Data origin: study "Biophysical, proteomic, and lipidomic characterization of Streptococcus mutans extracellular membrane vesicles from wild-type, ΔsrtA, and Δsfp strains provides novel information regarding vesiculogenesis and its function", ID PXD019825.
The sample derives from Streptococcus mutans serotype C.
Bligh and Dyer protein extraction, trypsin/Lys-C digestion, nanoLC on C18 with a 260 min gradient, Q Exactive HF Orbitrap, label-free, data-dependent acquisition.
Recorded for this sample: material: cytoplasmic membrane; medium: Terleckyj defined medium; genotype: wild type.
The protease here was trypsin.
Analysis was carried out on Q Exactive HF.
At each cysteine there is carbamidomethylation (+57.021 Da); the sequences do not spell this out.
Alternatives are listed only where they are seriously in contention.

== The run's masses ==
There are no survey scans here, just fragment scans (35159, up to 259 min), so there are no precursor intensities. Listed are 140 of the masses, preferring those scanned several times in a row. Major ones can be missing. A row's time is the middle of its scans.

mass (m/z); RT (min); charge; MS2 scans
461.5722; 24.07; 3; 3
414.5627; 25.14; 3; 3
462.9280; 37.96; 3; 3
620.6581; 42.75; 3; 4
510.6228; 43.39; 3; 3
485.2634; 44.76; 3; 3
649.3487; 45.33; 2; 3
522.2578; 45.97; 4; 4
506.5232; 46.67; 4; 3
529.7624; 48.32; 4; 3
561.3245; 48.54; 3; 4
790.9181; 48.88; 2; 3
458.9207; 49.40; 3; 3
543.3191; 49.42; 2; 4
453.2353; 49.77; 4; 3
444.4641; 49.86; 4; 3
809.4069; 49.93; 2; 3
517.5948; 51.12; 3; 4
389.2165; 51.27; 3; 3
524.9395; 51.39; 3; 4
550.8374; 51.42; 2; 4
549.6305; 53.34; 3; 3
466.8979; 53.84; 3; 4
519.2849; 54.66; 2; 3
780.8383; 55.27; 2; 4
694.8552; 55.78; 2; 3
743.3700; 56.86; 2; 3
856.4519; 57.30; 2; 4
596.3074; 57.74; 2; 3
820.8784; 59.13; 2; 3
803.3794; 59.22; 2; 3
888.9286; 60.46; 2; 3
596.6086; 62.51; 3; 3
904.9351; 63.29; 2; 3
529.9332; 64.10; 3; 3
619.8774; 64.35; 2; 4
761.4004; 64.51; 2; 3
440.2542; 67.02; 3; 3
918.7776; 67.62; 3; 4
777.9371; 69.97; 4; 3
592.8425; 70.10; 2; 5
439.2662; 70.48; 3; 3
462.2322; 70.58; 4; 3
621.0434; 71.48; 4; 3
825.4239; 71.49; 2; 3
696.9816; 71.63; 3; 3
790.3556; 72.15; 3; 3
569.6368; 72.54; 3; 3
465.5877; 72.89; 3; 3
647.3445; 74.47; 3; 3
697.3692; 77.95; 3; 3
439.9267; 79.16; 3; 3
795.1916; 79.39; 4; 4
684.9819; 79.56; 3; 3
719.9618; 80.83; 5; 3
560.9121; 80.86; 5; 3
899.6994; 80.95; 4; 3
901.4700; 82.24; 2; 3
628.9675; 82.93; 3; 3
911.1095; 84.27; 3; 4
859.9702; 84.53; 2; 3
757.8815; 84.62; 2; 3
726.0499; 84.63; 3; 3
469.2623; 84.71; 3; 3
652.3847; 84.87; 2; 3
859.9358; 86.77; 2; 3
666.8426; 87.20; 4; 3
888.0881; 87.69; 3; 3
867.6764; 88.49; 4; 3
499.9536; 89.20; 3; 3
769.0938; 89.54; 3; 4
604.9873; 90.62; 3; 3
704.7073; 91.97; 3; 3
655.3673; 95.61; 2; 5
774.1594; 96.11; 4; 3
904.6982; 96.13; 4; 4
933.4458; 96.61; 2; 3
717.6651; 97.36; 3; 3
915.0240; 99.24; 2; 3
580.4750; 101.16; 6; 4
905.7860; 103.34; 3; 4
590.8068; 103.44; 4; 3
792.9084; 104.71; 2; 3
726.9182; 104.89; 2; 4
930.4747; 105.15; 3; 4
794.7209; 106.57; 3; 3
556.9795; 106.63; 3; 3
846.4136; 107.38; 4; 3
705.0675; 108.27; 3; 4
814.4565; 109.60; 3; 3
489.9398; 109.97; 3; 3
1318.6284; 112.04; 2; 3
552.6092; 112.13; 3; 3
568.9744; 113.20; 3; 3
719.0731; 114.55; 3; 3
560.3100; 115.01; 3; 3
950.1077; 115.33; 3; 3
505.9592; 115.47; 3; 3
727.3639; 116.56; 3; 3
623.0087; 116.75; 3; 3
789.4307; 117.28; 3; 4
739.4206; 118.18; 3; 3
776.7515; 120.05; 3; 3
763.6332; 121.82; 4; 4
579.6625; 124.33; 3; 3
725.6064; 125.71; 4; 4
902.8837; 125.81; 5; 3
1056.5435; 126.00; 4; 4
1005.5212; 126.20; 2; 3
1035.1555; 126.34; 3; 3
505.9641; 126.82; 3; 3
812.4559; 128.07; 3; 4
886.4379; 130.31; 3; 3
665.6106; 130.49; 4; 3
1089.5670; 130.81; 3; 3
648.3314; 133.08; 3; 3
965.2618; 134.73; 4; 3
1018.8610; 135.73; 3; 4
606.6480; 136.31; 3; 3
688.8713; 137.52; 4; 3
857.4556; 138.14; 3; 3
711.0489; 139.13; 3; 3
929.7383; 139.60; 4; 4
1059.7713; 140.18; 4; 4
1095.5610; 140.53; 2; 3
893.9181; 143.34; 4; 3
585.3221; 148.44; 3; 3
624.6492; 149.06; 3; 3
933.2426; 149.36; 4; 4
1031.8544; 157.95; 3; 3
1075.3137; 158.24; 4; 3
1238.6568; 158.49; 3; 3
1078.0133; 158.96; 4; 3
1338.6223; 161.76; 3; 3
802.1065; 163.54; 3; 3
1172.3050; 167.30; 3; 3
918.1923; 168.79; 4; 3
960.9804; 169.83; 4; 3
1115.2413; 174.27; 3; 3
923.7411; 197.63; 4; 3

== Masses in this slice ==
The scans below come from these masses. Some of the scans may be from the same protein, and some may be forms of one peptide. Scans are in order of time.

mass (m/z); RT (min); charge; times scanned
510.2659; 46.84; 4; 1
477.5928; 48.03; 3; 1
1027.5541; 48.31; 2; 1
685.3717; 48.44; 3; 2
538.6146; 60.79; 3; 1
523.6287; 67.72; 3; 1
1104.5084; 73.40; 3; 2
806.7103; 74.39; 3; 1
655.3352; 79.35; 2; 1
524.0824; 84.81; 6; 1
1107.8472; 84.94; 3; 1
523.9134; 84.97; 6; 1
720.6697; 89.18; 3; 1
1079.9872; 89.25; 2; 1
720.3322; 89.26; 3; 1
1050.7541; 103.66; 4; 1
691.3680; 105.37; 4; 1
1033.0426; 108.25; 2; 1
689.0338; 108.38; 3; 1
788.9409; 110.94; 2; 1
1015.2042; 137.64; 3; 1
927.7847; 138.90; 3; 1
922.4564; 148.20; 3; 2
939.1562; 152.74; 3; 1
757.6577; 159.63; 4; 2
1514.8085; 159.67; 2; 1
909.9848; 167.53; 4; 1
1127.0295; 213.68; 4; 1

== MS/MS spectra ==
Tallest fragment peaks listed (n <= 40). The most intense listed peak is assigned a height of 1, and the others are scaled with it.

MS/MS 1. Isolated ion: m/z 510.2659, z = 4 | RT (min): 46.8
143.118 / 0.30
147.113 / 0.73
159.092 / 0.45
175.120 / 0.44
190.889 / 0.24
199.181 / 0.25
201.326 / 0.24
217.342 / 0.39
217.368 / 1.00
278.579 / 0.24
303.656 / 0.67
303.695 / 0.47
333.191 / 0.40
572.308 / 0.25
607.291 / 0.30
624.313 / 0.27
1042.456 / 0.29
Peptide candidates:
  IAKDNLNKVGMTEQYWK (probable, 90%)
Protein: Amino acid ABC transporter ATP-binding protein (IGS65_006615, A0AAX1K0U5)
Peak identities: 147.113: y(1) | 159.092: imm(W) | 333.191: y(2) | 607.291: y(4)-NH3 | 624.313: y(4) | 1042.456: y(8)

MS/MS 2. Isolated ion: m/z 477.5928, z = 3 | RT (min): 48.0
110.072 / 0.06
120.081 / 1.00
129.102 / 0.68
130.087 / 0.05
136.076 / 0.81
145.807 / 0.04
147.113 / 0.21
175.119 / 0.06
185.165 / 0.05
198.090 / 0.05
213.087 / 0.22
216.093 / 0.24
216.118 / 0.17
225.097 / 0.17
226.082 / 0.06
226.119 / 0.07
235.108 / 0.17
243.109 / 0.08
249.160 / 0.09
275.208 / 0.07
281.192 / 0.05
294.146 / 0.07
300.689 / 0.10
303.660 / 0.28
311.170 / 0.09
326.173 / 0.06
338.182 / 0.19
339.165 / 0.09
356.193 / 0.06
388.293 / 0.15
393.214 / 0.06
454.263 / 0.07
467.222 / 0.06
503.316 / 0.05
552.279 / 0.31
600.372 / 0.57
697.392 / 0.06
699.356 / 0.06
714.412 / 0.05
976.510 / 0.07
Peptide candidates:
  QNIVDFNPDLKK (secure, 99%)
Protein: Dynamin N-terminal domain-containing protein (SMU_682, Q8DV34)
Peak identities: 120.081: imm(F) | 129.102: y(1)-H2O | 130.087: y(1)-NH3 | 147.113: y(1) | 213.087: internal PD | 225.097: b(2)-H2O | 226.082: b(2)-NH3 | 243.109: b(2) | 275.208: y(2) | 300.689: y(5)++ | 326.173: internal PDL | 338.182: b(3)-H2O | 339.165: b(3)-NH3 | 356.193: b(3) | 388.293: y(3) | 454.263: internal PDLK | 503.316: y(4) | 552.279: b(5)-H2O | 600.372: y(5) | 697.392: y(6)-NH3 | 714.412: y(6) | 976.510: y(8)

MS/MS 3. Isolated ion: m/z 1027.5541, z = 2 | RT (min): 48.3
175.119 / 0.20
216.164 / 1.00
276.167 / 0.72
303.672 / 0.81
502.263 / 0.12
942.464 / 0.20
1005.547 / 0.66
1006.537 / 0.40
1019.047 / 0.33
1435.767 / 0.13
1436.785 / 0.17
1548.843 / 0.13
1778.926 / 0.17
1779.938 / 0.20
Peptide candidates:
  TSQTALLQLRPNQTPETR (uncertain, 60%)
  something unlisted (uncertain, 40%)
Protein: Dipeptidase (SMU_1303c, Q8DTN0), if the peptide is right
Peak identities: 175.119: y(1) | 276.167: y(2) | 502.263: y(4) | 942.464: y(8) | 1019.047: p-NH3++ | 1435.767: y(12)-NH3 | 1548.843: y(13)-NH3 | 1778.926: b(16) | 1779.938: b(16) isotope

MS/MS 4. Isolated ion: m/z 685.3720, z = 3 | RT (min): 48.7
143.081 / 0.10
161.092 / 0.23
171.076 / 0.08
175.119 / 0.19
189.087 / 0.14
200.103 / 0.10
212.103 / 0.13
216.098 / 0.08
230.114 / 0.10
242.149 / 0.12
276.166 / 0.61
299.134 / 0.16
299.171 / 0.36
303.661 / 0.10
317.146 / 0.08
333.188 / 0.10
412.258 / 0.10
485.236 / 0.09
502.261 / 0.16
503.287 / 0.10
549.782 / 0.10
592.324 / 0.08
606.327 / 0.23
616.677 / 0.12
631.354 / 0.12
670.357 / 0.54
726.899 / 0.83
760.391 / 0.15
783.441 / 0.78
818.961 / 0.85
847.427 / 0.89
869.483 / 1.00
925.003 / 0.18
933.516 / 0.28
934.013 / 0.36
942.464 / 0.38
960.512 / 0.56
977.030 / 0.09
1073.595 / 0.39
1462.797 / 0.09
Peptide candidates:
  TSQTALLQLRPNQTPETR (secure, 99%)
Protein: Dipeptidase (SMU_1303c, Q8DTN0)
Peak identities: 161.092: a(2) | 171.076: b(2)-H2O | 175.119: y(1) | 189.087: b(2) | 212.103: internal PN | 216.098: internal SQ | 230.114: internal QT | 242.149: internal LQ | 276.166: y(2) | 299.134: b(3)-H2O | 317.146: b(3) | 485.236: y(4)-NH3 | 502.261: y(4) | 549.782: y(9)++ | 606.327: y(10)++ | 670.357: y(11)++ | 726.899: y(12)++ | 783.441: y(13)++ | 818.961: y(14)++ | 869.483: y(15)++ | 925.003: y(16)-NH3++ | 933.516: y(16)++ | 934.013: y(16)++ isotope | 942.464: y(8) | 977.030: y(17)++

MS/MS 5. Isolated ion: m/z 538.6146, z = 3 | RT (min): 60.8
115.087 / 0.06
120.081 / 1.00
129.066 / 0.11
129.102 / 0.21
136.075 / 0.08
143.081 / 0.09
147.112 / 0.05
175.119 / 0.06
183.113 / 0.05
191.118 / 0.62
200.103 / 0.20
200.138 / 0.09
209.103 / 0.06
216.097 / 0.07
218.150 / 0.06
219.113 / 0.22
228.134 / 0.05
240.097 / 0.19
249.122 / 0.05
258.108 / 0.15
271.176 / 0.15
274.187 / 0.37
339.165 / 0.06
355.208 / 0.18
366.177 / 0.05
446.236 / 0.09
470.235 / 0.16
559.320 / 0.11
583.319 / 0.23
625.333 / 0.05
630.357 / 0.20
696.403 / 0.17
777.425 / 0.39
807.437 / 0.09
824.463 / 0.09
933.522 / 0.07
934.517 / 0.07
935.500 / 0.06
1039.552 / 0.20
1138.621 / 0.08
Peptide candidates:
  AFEQVSQQLLDHAK (secure, 99%)
Protein: Dynamin N-terminal domain-containing protein (SMU_682, Q8DV34)
Peak identities: 120.081: imm(F) | 129.102: y(1)-H2O | 147.112: y(1) | 191.118: a(2) | 200.138: y(2)-H2O | 209.103: internal HA | 216.097: internal SQ | 218.150: y(2) | 219.113: b(2) | 228.134: internal QV | 240.097: internal EQ-H2O | 258.108: internal EQ | 355.208: y(3) | 366.177: internal LDH | 470.235: y(4) | 583.319: y(5) | 625.333: y(11)-NH3++ | 696.403: y(6) | 807.437: y(7)-NH3 | 824.463: y(7) | 934.517: y(8)-H2O | 935.500: y(8)-NH3 | 1039.552: y(9) | 1138.621: y(10)
Probable co-eluting peptide: AAGVFAIGDVR, 2+, precursor 538.30. Ions: 143.081: b(2) | 175.119: y(1) | 200.103: b(3) | 274.187: y(2) | 446.236: b(5) | 559.320: y(5) | 630.357: b(7) | 777.425: y(7)

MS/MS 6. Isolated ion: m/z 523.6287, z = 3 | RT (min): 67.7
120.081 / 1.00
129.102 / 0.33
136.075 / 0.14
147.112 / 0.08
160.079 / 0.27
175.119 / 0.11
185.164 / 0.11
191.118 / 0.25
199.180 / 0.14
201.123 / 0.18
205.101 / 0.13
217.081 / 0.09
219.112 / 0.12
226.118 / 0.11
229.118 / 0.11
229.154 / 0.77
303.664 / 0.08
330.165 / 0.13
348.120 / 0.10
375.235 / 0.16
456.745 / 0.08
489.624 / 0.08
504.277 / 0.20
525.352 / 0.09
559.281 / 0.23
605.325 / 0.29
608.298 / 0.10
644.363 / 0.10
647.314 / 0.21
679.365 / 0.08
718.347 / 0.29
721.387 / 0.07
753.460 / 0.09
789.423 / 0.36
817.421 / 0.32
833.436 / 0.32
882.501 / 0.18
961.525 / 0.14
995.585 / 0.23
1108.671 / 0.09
Peptide candidates:
  MTDIILEIDHLKK (probable, 90%)
Protein: Amino acid ABC transporter ATP-binding protein (IGS65_006615, A0AAX1K0U5)
Peak identities: 129.102: y(1)-H2O | 147.112: y(1) | 205.101: a(2) | 348.120: b(3) | 525.352: y(4) | 753.460: y(6) | 882.501: y(7) | 995.585: y(8) | 1108.671: y(9)
Probable co-eluting peptide: FAM[Oxidation]ELKDLTELSR, 3+, precursor 523.60. Ions: 175.119: y(1) | 219.112: b(2) | 375.235: y(3) | 504.277: y(4) | 605.325: y(5) | 833.436: y(7) | 961.525: y(8)

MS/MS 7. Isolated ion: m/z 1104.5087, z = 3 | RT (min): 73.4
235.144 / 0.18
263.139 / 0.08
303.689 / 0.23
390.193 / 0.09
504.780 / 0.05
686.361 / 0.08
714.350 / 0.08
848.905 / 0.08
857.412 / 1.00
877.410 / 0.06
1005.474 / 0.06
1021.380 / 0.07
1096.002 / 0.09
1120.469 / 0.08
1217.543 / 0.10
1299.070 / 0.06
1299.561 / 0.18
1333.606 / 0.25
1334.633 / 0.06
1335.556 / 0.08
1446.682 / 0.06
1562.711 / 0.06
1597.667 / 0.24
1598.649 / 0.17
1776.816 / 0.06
Peptide candidates:
  YVLSNHYQDTNFDPYGSEGDRLSQTTFR via the M+1 peak (probable, 90%)
Protein: Dipeptidase (SMU_1303c, Q8DTN0)
Peak identities: 235.144: a(2) | 263.139: b(2) | 504.780: y(8)++ | 686.361: a(6) | 714.350: b(6) | 848.905: y(15)-NH3++ | 857.412: y(15)++ | 877.410: b(7) | 1005.474: b(8) | 1096.002: y(19)++ | 1217.543: y(21)++ | 1299.070: y(22)++ | 1299.561: y(22)++ isotope | 1597.667: b(13)

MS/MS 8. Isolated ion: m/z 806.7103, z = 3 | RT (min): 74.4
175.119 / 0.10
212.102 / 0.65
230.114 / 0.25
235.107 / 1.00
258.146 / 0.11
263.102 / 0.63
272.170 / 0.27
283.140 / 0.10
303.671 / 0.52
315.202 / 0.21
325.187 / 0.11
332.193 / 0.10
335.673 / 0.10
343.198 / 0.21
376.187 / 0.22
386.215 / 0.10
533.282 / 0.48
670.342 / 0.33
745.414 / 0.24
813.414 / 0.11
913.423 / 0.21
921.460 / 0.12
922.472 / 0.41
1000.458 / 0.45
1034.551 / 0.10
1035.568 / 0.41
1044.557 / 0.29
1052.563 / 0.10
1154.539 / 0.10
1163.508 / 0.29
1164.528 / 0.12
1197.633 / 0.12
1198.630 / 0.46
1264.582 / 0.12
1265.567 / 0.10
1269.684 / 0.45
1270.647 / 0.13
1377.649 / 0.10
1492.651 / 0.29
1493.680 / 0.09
Peptide candidates:
  DFIADNHLDLTYSNEHFNPR (secure, 99%)
Protein: Dipeptidase (SMU_1303c, Q8DTN0)
Peak identities: 175.119: y(1) | 212.102: internal NP | 235.107: a(2) | 263.102: b(2) | 272.170: y(2) | 335.673: y(5)++ | 376.187: b(3) | 386.215: y(3) | 533.282: y(4) | 670.342: y(5) | 913.423: y(7) | 1000.458: y(8) | 1154.539: b(10) | 1163.508: y(9) | 1264.582: y(10) | 1377.649: y(11)

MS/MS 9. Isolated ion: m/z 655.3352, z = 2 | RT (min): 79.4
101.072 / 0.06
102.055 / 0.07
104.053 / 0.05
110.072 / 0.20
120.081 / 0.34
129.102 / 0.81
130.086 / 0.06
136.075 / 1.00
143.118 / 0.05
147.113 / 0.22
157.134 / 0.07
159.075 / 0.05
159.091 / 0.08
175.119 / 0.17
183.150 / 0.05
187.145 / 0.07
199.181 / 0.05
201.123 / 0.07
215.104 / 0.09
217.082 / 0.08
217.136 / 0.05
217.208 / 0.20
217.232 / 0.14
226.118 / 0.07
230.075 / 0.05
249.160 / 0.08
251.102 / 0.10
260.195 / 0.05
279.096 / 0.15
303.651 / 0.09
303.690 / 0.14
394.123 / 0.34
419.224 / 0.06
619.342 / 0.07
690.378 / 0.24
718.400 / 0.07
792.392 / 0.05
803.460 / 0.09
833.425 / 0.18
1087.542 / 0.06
Peptide candidates:
  YDDIIASLTNGK (secure, 99%)
Protein: PTS system mannitol-specific EIICB component (mtlA, Q9KJ75)
Peak identities: 129.102: y(1)-H2O | 130.086: y(1)-NH3 | 136.075: imm(Y) | 147.113: y(1) | 251.102: a(2) | 279.096: b(2) | 394.123: b(3) | 419.224: y(4) | 619.342: y(6) | 690.378: y(7) | 803.460: y(8)

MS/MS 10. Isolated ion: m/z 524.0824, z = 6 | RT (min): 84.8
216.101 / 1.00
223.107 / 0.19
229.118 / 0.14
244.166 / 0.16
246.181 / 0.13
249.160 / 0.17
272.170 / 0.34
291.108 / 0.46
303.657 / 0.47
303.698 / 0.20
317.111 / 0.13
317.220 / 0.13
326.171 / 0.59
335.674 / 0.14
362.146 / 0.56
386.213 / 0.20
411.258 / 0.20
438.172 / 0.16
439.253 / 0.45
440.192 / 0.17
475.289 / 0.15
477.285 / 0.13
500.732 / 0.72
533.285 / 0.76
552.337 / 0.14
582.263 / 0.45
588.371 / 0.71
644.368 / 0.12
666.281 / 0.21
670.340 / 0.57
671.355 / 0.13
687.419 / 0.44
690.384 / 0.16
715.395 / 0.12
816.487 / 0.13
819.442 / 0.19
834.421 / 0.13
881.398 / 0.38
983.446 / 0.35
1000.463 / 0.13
Peptide candidates:
  YSNDLKDFIADNHLDLTYSNEHFNPR via the M+1 peak (probable, 90%)
Protein: Dipeptidase (SMU_1303c, Q8DTN0)
Peak identities: 223.107: a(2) | 272.170: y(2) | 317.111: internal SND | 335.674: y(5)++ | 386.213: y(3) | 438.172: internal ADNH | 500.732: y(8)++ | 533.285: y(4) | 582.263: y(9)++ | 670.340: y(5) | 881.398: b(15)++ | 983.446: b(8) | 1000.463: y(8)

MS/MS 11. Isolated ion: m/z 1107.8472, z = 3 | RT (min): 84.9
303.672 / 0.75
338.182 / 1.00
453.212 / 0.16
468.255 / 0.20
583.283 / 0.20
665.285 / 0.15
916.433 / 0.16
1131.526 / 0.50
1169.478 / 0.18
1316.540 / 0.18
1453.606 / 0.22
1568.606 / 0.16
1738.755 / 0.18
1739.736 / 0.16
Peptide candidates:
  RVPDDAYVTNPNQLGIDHFEFNNPDDYR (probable, 90%)
Protein: Dipeptidase (SMU_1303c, Q8DTN0)
Peak identities: 338.182: y(2) | 453.212: y(3) | 468.255: b(4) | 583.283: b(5) | 665.285: y(5) | 1131.526: b(10) | 1169.478: y(9) | 1316.540: y(10) | 1453.606: y(11) | 1738.755: y(14)

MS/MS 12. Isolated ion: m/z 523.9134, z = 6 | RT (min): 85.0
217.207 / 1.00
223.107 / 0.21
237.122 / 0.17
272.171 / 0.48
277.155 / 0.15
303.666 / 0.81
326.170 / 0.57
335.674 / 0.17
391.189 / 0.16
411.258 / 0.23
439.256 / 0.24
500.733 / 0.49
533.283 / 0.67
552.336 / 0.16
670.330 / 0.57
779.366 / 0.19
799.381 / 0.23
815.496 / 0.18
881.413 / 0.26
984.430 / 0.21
Against scan 8, the neutral mass is about 720.33 Da heavier. Shared peaks include that scan's y(2), y(4) and y(5)++.
Peptide candidates:
  YSNDLKDFIADNHLDLTYSNEHFNPR (uncertain, 60%)
  something unlisted (uncertain, 40%)
Protein: Dipeptidase (SMU_1303c, Q8DTN0), if the peptide is right
Peak identities: 223.107: a(2) | 272.171: y(2) | 335.674: y(5)++ | 391.189: y(6)-H2O++ | 500.733: y(8)++ | 533.283: y(4) | 799.381: y(6) | 881.413: b(15)++
Probable co-eluting peptide: IPDIIYIVDPHKEQIAVK, 4+, precursor 523.55. Ions: 326.170: b(3) | 439.256: b(4) | 552.336: b(5) | 815.496: y(7)

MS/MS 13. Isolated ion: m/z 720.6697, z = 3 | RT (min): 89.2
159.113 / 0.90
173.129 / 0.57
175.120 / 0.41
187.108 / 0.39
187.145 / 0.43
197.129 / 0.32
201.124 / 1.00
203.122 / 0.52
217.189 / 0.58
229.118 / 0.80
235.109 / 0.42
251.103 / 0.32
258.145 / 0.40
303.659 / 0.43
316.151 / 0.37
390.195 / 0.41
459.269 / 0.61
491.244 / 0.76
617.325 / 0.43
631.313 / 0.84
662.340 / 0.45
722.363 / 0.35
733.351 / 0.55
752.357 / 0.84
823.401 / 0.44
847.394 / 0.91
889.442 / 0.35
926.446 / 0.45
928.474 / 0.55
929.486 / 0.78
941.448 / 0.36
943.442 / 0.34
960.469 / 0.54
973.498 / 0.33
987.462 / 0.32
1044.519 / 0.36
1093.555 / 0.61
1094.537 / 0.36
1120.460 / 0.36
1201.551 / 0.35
Peptide candidates:
  IDFSLDSYEELNNQTNEK via the M+1 peak (probable, 90%)
Protein: Dynamin N-terminal domain-containing protein (SMU_682, Q8DV34)
Peak identities: 201.124: a(2) | 229.118: b(2) | 258.145: y(2)-H2O | 316.151: internal SLD | 390.195: y(3) | 491.244: y(4) | 733.351: y(6) | 847.394: y(7) | 943.442: y(8)-NH3 | 960.469: y(8) | 1201.551: y(10)-NH3

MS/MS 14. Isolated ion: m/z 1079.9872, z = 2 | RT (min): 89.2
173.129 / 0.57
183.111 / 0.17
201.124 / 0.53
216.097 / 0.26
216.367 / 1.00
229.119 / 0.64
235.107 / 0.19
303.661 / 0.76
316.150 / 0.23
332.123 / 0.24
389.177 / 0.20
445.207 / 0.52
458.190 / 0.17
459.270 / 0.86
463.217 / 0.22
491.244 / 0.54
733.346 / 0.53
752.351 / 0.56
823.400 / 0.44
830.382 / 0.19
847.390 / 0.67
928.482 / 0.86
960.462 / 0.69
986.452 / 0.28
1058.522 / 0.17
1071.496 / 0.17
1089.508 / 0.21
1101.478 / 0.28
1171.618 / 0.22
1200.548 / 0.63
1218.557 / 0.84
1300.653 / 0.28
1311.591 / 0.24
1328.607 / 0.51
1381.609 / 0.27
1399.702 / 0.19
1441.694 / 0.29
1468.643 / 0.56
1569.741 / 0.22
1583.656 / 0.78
Peptide candidates:
  IDFSLDSYEELNNQTNEK (secure, 99%)
Protein: Dynamin N-terminal domain-containing protein (SMU_682, Q8DV34)
Peak identities: 201.124: a(2) | 216.097: internal TN | 229.119: b(2) | 235.107: internal FS | 316.150: internal SLD | 445.207: b(4)-H2O | 463.217: b(4) | 491.244: y(4) | 733.346: y(6) | 847.390: y(7) | 960.462: y(8) | 1071.496: p-NH3++ | 1089.508: y(9) | 1200.548: y(10)-H2O | 1218.557: y(10) | 1381.609: y(11) | 1468.643: y(12) | 1583.656: y(13)

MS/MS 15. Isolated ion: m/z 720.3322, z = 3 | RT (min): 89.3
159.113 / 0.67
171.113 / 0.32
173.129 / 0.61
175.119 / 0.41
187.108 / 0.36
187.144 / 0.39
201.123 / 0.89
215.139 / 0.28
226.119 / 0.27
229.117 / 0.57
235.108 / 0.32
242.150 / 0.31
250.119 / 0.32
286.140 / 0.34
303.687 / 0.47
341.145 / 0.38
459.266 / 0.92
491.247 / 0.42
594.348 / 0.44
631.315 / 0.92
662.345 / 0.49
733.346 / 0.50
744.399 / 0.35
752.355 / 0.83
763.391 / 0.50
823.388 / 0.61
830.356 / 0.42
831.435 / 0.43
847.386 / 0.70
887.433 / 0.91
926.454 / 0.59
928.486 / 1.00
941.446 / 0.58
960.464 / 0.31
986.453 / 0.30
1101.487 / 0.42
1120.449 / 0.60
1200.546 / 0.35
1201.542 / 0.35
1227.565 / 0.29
The same neutral mass as scan 14, at another charge and at about the same time. Shared peaks include scan 14's b(2), y(4), y(6), y(7) and y(8).
Peptide candidates:
  IDFSLDSYEELNNQTNEK (probable, 90%)
Protein: Dynamin N-terminal domain-containing protein (SMU_682, Q8DV34)
Peak identities: 201.123: a(2) | 229.117: b(2) | 491.247: y(4) | 733.346: y(6) | 830.356: y(7)-NH3 | 847.386: y(7) | 960.464: y(8) | 1200.546: y(10)-H2O | 1201.542: y(10)-NH3

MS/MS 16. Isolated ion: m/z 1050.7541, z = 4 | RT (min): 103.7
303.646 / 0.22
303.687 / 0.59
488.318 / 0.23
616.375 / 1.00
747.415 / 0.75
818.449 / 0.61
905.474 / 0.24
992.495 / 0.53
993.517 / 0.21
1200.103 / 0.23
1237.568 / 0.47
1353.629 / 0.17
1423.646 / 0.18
Peptide candidates:
  GQAVTEPNLHSDITTDNIHQIIFACDAGMGSSAMGASILR via the M+1 peak (uncertain, 40%)
  GQAVTEPNLHSDITTDN[Deamidated]IHQIIFACDAGMGSSAMGASILR (outside chance, 5%)
  GQAVTEPN[Deamidated]LHSDITTDNIHQIIFACDAGMGSSAMGASILR (outside chance, 5%)
  something unlisted (uncertain, 50%)
A deamidated peptide is hard to tell from a heavier isotope of the unmodified one.
Protein: PTS system mannitol-specific EIICB component (mtlA, Q9KJ75), if the peptide is right
Peak identities for the first candidate: 488.318: y(4) | 616.375: y(6) | 747.415: y(7) | 818.449: y(8) | 905.474: y(9) | 992.495: y(10) | 1423.646: y(15)

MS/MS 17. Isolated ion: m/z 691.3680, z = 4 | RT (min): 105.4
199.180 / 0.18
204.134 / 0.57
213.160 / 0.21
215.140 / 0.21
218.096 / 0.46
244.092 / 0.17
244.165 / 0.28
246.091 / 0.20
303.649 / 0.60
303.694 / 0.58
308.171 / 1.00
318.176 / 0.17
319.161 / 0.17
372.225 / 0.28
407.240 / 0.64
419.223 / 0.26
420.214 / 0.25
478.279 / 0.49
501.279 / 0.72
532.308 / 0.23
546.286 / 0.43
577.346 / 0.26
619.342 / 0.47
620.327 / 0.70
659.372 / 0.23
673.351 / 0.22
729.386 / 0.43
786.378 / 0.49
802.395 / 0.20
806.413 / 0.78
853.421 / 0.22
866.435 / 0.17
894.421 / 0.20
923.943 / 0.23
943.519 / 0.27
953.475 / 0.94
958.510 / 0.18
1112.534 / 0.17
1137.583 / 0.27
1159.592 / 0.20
Peptide candidates:
  AVHVAVDNFLATSKYDDIIASLTNGK (probable, 90%)
Protein: PTS system mannitol-specific EIICB component (mtlA, Q9KJ75)
Peak identities: 204.134: y(2) | 215.140: internal LT | 308.171: b(3) | 318.176: y(3) | 407.240: b(4) | 419.223: y(4) | 478.279: b(5) | 532.308: y(5) | 577.346: b(6) | 619.342: y(6) | 673.351: y(7)-NH3 | 806.413: b(8) | 866.435: b(16)++ | 923.943: b(17)++ | 953.475: b(9) | 1137.583: b(11)
Probable co-eluting peptide: NPSALFVIANSGELLSQSPK, 3+, precursor 691.37. Ions: 244.165: y(2) | 546.286: y(5) | 659.372: y(6) | 729.386: b(7) | 1159.592: y(11)

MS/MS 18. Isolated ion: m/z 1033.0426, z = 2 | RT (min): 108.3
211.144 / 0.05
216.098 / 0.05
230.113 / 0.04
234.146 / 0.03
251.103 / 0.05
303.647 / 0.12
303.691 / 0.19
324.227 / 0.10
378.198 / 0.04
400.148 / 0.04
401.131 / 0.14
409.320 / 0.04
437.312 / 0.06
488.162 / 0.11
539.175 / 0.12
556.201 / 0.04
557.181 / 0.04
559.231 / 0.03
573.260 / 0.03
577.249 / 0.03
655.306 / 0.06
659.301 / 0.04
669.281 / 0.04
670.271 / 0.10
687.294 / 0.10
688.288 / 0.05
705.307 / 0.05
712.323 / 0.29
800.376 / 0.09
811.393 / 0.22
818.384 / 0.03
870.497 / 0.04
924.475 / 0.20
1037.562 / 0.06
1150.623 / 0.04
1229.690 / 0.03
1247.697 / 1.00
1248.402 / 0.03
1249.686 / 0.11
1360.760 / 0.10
Peptide candidates:
  QSSDSSLIPLIIVGNYSSGK (probable, 90%)
Protein: Dynamin N-terminal domain-containing protein (SMU_682, Q8DV34)
Peak identities: 211.144: internal IP | 216.098: b(2) | 251.103: internal YS | 324.227: internal LIP | 378.198: y(4) | 400.148: b(4)-H2O | 401.131: b(4)-NH3 | 437.312: internal LIPL | 488.162: b(5)-NH3 | 655.306: y(6) | 687.294: b(7)-H2O | 705.307: b(7) | 712.323: y(7) | 800.376: b(8)-H2O | 811.393: y(8) | 818.384: b(8) | 924.475: y(9) | 1037.562: y(10) | 1229.690: y(12)-H2O | 1247.697: y(12)

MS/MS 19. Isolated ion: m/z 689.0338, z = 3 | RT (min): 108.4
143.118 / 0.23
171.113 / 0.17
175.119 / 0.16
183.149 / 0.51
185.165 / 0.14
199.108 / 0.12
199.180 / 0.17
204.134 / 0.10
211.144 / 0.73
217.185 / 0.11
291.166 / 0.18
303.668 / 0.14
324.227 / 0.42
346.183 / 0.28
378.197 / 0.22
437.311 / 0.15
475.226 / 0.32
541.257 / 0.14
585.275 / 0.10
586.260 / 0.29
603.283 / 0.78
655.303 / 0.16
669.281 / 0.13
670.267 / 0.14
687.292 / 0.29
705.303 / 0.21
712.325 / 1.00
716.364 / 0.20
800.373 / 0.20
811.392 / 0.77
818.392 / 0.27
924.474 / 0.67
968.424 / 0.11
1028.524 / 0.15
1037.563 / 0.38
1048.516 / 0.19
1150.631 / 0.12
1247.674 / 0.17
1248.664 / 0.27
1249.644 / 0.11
Same neutral mass as scan 18, in a different charge state and at about the same time. The peaks in common include that scan's b(7), b(8), y(4), y(6), y(7), y(8), y(9) and y(10).
Peptide candidates:
  QSSDSSLIPLIIVGNYSSGK (secure, 99%)
Protein: Dynamin N-terminal domain-containing protein (SMU_682, Q8DV34)
Peak identities: 183.149: internal IP-CO | 204.134: y(2) | 211.144: internal IP | 291.166: y(3) | 324.227: internal LIP | 378.197: y(4) | 437.311: internal LIPL | 541.257: y(5) | 655.303: y(6) | 687.292: b(7)-H2O | 705.303: b(7) | 712.325: y(7) | 800.373: b(8)-H2O | 811.392: y(8) | 818.392: b(8) | 924.474: y(9) | 1028.524: b(10) | 1037.563: y(10)
Probable co-eluting peptide: GIYPTSANFSTDLHSLGQFIQEGNR, 4+, precursor 688.84. Ions: 171.113: b(2) | 175.119: y(1) | 346.183: y(3) | 475.226: y(4) | 603.283: y(5) | 716.364: y(6) | 1048.516: y(9)

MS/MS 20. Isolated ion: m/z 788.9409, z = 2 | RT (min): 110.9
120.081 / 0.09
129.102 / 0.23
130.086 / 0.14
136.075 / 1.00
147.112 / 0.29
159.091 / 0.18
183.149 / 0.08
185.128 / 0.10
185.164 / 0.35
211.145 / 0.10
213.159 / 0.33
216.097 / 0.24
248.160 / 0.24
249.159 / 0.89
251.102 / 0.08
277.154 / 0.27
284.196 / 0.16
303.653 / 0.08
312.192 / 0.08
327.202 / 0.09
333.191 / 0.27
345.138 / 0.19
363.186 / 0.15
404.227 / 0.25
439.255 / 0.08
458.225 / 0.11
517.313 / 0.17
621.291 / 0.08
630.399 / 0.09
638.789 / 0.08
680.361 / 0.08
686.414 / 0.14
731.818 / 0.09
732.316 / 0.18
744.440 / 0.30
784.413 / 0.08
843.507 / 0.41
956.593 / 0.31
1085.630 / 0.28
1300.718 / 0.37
Peptide candidates:
  IYSQEIVNLLAWK (secure, 99%)
Protein: Dynamin N-terminal domain-containing protein (SMU_682, Q8DV34)
Peak identities: 129.102: y(1)-H2O | 130.086: y(1)-NH3 | 136.075: imm(Y) | 147.112: y(1) | 159.091: imm(W) | 185.128: internal LA | 185.164: internal IV-CO | 213.159: internal IV | 216.097: internal SQ | 249.159: a(2) | 251.102: internal YS | 277.154: b(2) | 327.202: internal IVN | 333.191: y(2) | 345.138: internal SQE | 404.227: y(3) | 458.225: internal SQEI | 517.313: y(4) | 621.291: b(5) | 630.399: y(5) | 744.440: y(6) | 843.507: y(7) | 956.593: y(8) | 1085.630: y(9) | 1300.718: y(11)

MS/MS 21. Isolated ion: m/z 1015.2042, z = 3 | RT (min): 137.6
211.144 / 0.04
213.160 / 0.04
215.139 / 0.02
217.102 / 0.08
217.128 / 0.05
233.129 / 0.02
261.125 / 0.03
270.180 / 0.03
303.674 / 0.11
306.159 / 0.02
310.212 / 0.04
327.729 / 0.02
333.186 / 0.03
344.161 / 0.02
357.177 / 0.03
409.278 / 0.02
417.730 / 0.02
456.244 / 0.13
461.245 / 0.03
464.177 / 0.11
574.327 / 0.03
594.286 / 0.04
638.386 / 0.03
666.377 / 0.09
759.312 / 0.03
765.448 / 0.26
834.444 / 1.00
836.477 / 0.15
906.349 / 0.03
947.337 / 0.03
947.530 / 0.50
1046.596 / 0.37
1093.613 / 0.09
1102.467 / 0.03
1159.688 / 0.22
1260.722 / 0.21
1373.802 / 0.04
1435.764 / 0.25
Peptide candidates:
  VLGADPLVASGIGEEDM[Oxidation]LTLVLPYIQSAR (secure, 99%)
Protein: Dipeptidase (SMU_1303c, Q8DTN0)
Peak identities: 211.144: internal PL | 213.160: b(2) | 215.139: internal LT | 233.129: internal M[Oxidation]L-CO | 261.125: internal M[Oxidation]L | 270.180: b(3) | 310.212: internal PLV | 333.186: y(3) | 357.177: internal LGAD | 417.730: y(7)++ | 456.244: b(5) | 461.245: y(4) | 574.327: y(5) | 638.386: a(7) | 666.377: b(7) | 765.448: b(8) | 834.444: y(7) | 836.477: b(9) | 947.530: y(8) | 1046.596: y(9) | 1093.613: b(12) | 1159.688: y(10) | 1260.722: y(11) | 1373.802: y(12)

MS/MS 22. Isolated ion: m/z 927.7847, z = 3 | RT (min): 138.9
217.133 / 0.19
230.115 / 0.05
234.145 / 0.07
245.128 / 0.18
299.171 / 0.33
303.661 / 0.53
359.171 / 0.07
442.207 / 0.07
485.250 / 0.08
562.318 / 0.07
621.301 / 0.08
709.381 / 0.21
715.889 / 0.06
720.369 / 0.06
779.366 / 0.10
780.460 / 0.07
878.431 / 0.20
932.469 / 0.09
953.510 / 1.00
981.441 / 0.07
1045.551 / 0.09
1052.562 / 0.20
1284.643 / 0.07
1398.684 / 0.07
Peptide candidates:
  GIQWLSYGSM[Oxidation]PFNTMVPFFTQVSK (favoured, 65%)
  GIQWLSYGSMPFNTM[Oxidation]VPFFTQVSK (outside chance, 25%)
Same sequence; the site is what is uncertain.
Protein: Dipeptidase (SMU_1303c, Q8DTN0)
Peak identities for the first candidate: 217.133: internal PF-CO | 230.115: internal TQ | 234.145: y(2) | 245.128: internal PF | 299.171: b(3) | 359.171: internal PFN | 485.250: b(4) | 562.318: y(5) | 621.301: internal PFFTQ | 709.381: y(6) | 720.369: internal PFFTQV | 953.510: y(8) | 1052.562: y(9) | 1284.643: y(11) | 1398.684: y(12)

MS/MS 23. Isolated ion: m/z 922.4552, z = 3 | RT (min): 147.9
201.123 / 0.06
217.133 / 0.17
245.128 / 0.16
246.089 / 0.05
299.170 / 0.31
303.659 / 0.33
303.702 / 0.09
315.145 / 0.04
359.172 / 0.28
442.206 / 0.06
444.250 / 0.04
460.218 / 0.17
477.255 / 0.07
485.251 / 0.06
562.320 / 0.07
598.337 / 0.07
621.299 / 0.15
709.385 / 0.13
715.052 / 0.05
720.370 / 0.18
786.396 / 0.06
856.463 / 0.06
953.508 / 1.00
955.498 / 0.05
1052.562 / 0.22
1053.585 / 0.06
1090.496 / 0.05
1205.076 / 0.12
Peptide candidates:
  GIQWLSYGSMPFNTMVPFFTQVSK (probable, 90%)
Protein: Dipeptidase (SMU_1303c, Q8DTN0)
Peak identities: 201.123: internal LS | 217.133: internal PF-CO | 245.128: internal PF | 299.170: b(3) | 315.145: internal QW | 359.172: internal PFN | 444.250: y(4)-NH3 | 460.218: internal PFNT | 477.255: y(8)++ | 485.251: b(4) | 562.320: y(5) | 598.337: b(5) | 621.299: internal PFFTQ | 709.385: y(6) | 720.370: internal PFFTQV | 856.463: y(7) | 953.508: y(8) | 1052.562: y(9)

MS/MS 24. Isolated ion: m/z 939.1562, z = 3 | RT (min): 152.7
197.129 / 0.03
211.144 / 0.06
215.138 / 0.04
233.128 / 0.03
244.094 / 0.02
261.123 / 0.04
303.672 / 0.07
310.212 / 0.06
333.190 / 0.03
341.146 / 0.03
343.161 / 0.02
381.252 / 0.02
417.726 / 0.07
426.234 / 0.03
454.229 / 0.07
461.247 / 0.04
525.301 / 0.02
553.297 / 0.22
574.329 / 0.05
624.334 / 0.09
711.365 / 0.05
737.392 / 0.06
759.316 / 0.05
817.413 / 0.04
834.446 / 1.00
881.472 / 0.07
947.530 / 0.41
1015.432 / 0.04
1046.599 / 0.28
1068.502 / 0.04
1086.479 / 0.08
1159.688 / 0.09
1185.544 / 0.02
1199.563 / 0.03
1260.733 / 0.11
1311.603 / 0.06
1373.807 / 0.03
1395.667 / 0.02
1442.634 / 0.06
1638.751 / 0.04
Relative to scan 21, this peptide measures about 228.14 Da lighter. The peaks in common include scan 21's y(5), y(7), y(7)++, y(8), y(9), y(10), y(11) and y(12).
Peptide candidates:
  GADPLVASGIGEEDMLTLVLPYIQSAR (secure, 99%)
Protein: Dipeptidase (SMU_1303c, Q8DTN0)
Peak identities: 197.129: internal LT-H2O | 211.144: internal PL | 215.138: internal LT | 233.128: internal PY-CO | 244.094: b(3) | 261.123: internal PY | 310.212: internal PLV | 333.190: y(3) | 341.146: b(4) | 381.252: internal PLVA | 417.726: y(7)++ | 426.234: a(5) | 454.229: b(5) | 461.247: y(4) | 525.301: a(6) | 553.297: b(6) | 574.329: y(5) | 624.334: b(7) | 711.365: b(8) | 737.392: y(6) | 817.413: y(7)-NH3 | 834.446: y(7) | 881.472: b(10) | 947.530: y(8) | 1046.599: y(9) | 1159.688: y(10) | 1260.733: y(11) | 1311.603: b(14) | 1373.807: y(12) | 1442.634: b(15) | 1638.751: b(17)-H2O

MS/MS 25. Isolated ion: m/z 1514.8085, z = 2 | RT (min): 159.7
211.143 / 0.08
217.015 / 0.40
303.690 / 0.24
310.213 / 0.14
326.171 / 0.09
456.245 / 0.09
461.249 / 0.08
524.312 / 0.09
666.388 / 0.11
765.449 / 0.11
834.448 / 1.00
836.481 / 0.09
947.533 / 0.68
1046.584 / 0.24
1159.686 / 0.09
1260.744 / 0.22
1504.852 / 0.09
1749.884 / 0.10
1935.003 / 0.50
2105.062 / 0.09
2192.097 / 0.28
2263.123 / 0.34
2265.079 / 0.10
Peptide candidates:
  VLGADPLVASGIGEEDMLTLVLPYIQSAR via the M+1 peak (probable, 90%)
Protein: Dipeptidase (SMU_1303c, Q8DTN0)
Peak identities: 211.143: internal PL | 310.213: internal PLV | 326.171: internal DPL | 456.245: b(5) | 461.249: y(4) | 666.388: b(7) | 765.449: b(8) | 834.448: y(7) | 836.481: b(9) | 947.533: y(8) | 1046.584: y(9) | 1159.686: y(10) | 1260.744: y(11) | 1504.852: y(13) | 1749.884: b(18)-H2O | 1935.003: y(17) | 2105.062: y(19) | 2192.097: y(20) | 2263.123: y(21)

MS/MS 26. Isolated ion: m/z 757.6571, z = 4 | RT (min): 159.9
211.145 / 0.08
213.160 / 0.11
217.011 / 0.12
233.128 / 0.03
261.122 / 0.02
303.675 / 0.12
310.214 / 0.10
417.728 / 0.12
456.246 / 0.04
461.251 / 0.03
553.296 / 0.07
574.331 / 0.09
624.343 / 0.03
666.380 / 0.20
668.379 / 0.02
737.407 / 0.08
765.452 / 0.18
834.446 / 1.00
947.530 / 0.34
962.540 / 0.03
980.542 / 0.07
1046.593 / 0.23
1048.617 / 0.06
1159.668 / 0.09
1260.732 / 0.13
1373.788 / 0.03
Compared with scan 21, the neutral mass is about 15.99 Da lighter. Recurring here: that scan's b(8), y(4), y(5), y(7), y(7)++, y(8), y(9) and y(11).
Peptide candidates:
  VLGADPLVASGIGEEDMLTLVLPYIQSAR (secure, 99%)
Protein: Dipeptidase (SMU_1303c, Q8DTN0)
Peak identities: 211.145: internal PL | 213.160: b(2) | 233.128: internal PY-CO | 261.122: internal PY | 310.214: internal PLV | 417.728: y(7)++ | 456.246: b(5) | 461.251: y(4) | 553.296: b(6) | 574.331: y(5) | 666.380: b(7) | 765.452: b(8) | 834.446: y(7) | 947.530: y(8) | 962.540: b(11)-H2O | 980.542: b(11) | 1046.593: y(9) | 1260.732: y(11)

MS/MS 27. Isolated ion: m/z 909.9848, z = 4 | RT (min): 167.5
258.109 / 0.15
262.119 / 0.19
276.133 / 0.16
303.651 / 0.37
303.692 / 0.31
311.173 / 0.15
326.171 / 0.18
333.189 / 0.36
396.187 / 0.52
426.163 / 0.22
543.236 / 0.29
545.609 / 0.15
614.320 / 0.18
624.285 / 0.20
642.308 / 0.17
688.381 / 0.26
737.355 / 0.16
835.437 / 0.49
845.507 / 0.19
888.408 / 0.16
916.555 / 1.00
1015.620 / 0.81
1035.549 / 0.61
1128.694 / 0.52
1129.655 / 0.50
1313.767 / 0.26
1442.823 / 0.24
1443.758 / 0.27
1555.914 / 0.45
Peptide candidates:
  ENLGMVFQSFNLFNNLNVLENAIVAQTTVLKR (uncertain, 60%)
  something unlisted (uncertain, 40%)
Protein: Amino acid ABC transporter ATP-binding protein (IGS65_006615, A0AAX1K0U5), if the peptide is right
Peak identities: 262.119: internal FN | 276.133: internal FQ | 396.187: b(4)-H2O | 845.507: y(7) | 916.555: y(8) | 1015.620: y(9) | 1128.694: y(10) | 1313.767: y(12) | 1442.823: y(13) | 1555.914: y(14)

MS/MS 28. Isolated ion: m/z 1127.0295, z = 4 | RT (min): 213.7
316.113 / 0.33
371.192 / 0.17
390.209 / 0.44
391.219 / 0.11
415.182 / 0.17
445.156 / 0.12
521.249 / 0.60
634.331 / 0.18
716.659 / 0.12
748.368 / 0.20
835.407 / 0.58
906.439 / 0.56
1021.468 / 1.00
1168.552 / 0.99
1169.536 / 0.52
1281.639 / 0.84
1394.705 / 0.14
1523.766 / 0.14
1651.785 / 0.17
Peptide candidates:
  GEKVDFEGENQAM[Oxidation]SDFIEEQTQVLLEQILFDASNLMTNR (probable, 90%)
Protein: Dipeptidase (SMU_1303c, Q8DTN0)
Peak identities: 316.113: internal EGE | 371.192: internal LEQ | 390.209: y(3) | 521.249: y(4) | 634.331: y(5) | 748.368: y(6) | 835.407: y(7) | 906.439: y(8) | 1021.468: y(9) | 1168.552: y(10) | 1281.639: y(11) | 1394.705: y(12) | 1651.785: y(14)

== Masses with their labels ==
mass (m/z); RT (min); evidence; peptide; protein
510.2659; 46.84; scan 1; IAKDNLNKVGMTEQYWK; Amino acid ABC transporter ATP-binding protein (A0AAX1K0U5)
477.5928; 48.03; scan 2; QNIVDFNPDLKK; Dynamin N-terminal domain-containing protein (Q8DV34)
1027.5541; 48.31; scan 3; TSQTALLQLRPNQTPETR (uncertain); Dipeptidase (Q8DTN0), if the peptide is right
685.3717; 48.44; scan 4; TSQTALLQLRPNQTPETR; Dipeptidase (Q8DTN0)
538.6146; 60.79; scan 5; AFEQVSQQLLDHAK; Dynamin N-terminal domain-containing protein (Q8DV34)
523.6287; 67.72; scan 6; MTDIILEIDHLKK; Amino acid ABC transporter ATP-binding protein (A0AAX1K0U5)
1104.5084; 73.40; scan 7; YVLSNHYQDTNFDPYGSEGDRLSQTTFR via the M+1 peak; Dipeptidase (Q8DTN0)
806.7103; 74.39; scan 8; DFIADNHLDLTYSNEHFNPR; Dipeptidase (Q8DTN0)
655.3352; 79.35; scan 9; YDDIIASLTNGK; mtlA
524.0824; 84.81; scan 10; YSNDLKDFIADNHLDLTYSNEHFNPR via the M+1 peak; Dipeptidase (Q8DTN0)
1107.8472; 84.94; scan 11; RVPDDAYVTNPNQLGIDHFEFNNPDDYR; Dipeptidase (Q8DTN0)
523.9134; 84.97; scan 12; YSNDLKDFIADNHLDLTYSNEHFNPR (uncertain); Dipeptidase (Q8DTN0), if the peptide is right
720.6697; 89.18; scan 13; IDFSLDSYEELNNQTNEK via the M+1 peak; Dynamin N-terminal domain-containing protein (Q8DV34)
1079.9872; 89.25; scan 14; IDFSLDSYEELNNQTNEK; Dynamin N-terminal domain-containing protein (Q8DV34)
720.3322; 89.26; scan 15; IDFSLDSYEELNNQTNEK; Dynamin N-terminal domain-containing protein (Q8DV34)
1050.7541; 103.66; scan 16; GQAVTEPNLHSDITTDNIHQIIFACDAGMGSSAMGASILR via the M+1 peak (only a guess); mtlA, if the peptide is right
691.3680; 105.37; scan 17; AVHVAVDNFLATSKYDDIIASLTNGK; mtlA
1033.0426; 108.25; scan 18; QSSDSSLIPLIIVGNYSSGK; Dynamin N-terminal domain-containing protein (Q8DV34)
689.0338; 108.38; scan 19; QSSDSSLIPLIIVGNYSSGK; Dynamin N-terminal domain-containing protein (Q8DV34)
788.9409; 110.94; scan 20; IYSQEIVNLLAWK; Dynamin N-terminal domain-containing protein (Q8DV34)
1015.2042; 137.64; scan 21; VLGADPLVASGIGEEDM[Oxidation]LTLVLPYIQSAR; Dipeptidase (Q8DTN0)
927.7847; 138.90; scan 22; GIQWLSYGSM[Oxidation]PFNTMVPFFTQVSK (site uncertain); Dipeptidase (Q8DTN0)
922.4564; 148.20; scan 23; GIQWLSYGSMPFNTMVPFFTQVSK; Dipeptidase (Q8DTN0)
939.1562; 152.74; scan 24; GADPLVASGIGEEDMLTLVLPYIQSAR; Dipeptidase (Q8DTN0)
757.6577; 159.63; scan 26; VLGADPLVASGIGEEDMLTLVLPYIQSAR; Dipeptidase (Q8DTN0)
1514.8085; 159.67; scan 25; VLGADPLVASGIGEEDMLTLVLPYIQSAR via the M+1 peak; Dipeptidase (Q8DTN0)
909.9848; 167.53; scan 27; ENLGMVFQSFNLFNNLNVLENAIVAQTTVLKR (uncertain); Amino acid ABC transporter ATP-binding protein (A0AAX1K0U5), if the peptide is right
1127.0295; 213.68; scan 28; GEKVDFEGENQAM[Oxidation]SDFIEEQTQVLLEQILFDASNLMTNR; Dipeptidase (Q8DTN0)

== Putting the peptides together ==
- Scans 1 and 6: 2 peptides of Amino acid ABC transporter ATP-binding protein (IGS65_006615, A0AAX1K0U5). These scans cover residues 1-13 and 120-136 of its 246 residues. Scan 27 may belong here too.
- Scans 2, 5, 13, 14, 15, 18, 19 and 20: 5 peptides of Dynamin N-terminal domain-containing protein (SMU_682, Q8DV34). These scans cover residues 142-161, 584-601, 650-663, 802-813 and 837-849 of its 852 residues.
- Scans 4, 7, 8, 10, 11, 21, 22, 23, 24, 25, 26 and 28: 9 peptides of Dipeptidase (SMU_1303c, Q8DTN0). These scans cover residues 104-132, 176-229, 284-311, 318-359 and 423-461 of its 466 residues. Scans 3 and 12 may belong here too.
- Scans 9 and 17: 2 peptides of PTS system mannitol-specific EIICB component (mtlA, Q9KJ75). These scans cover residues 449-474 of its 589 residues. Scan 16 may belong here too.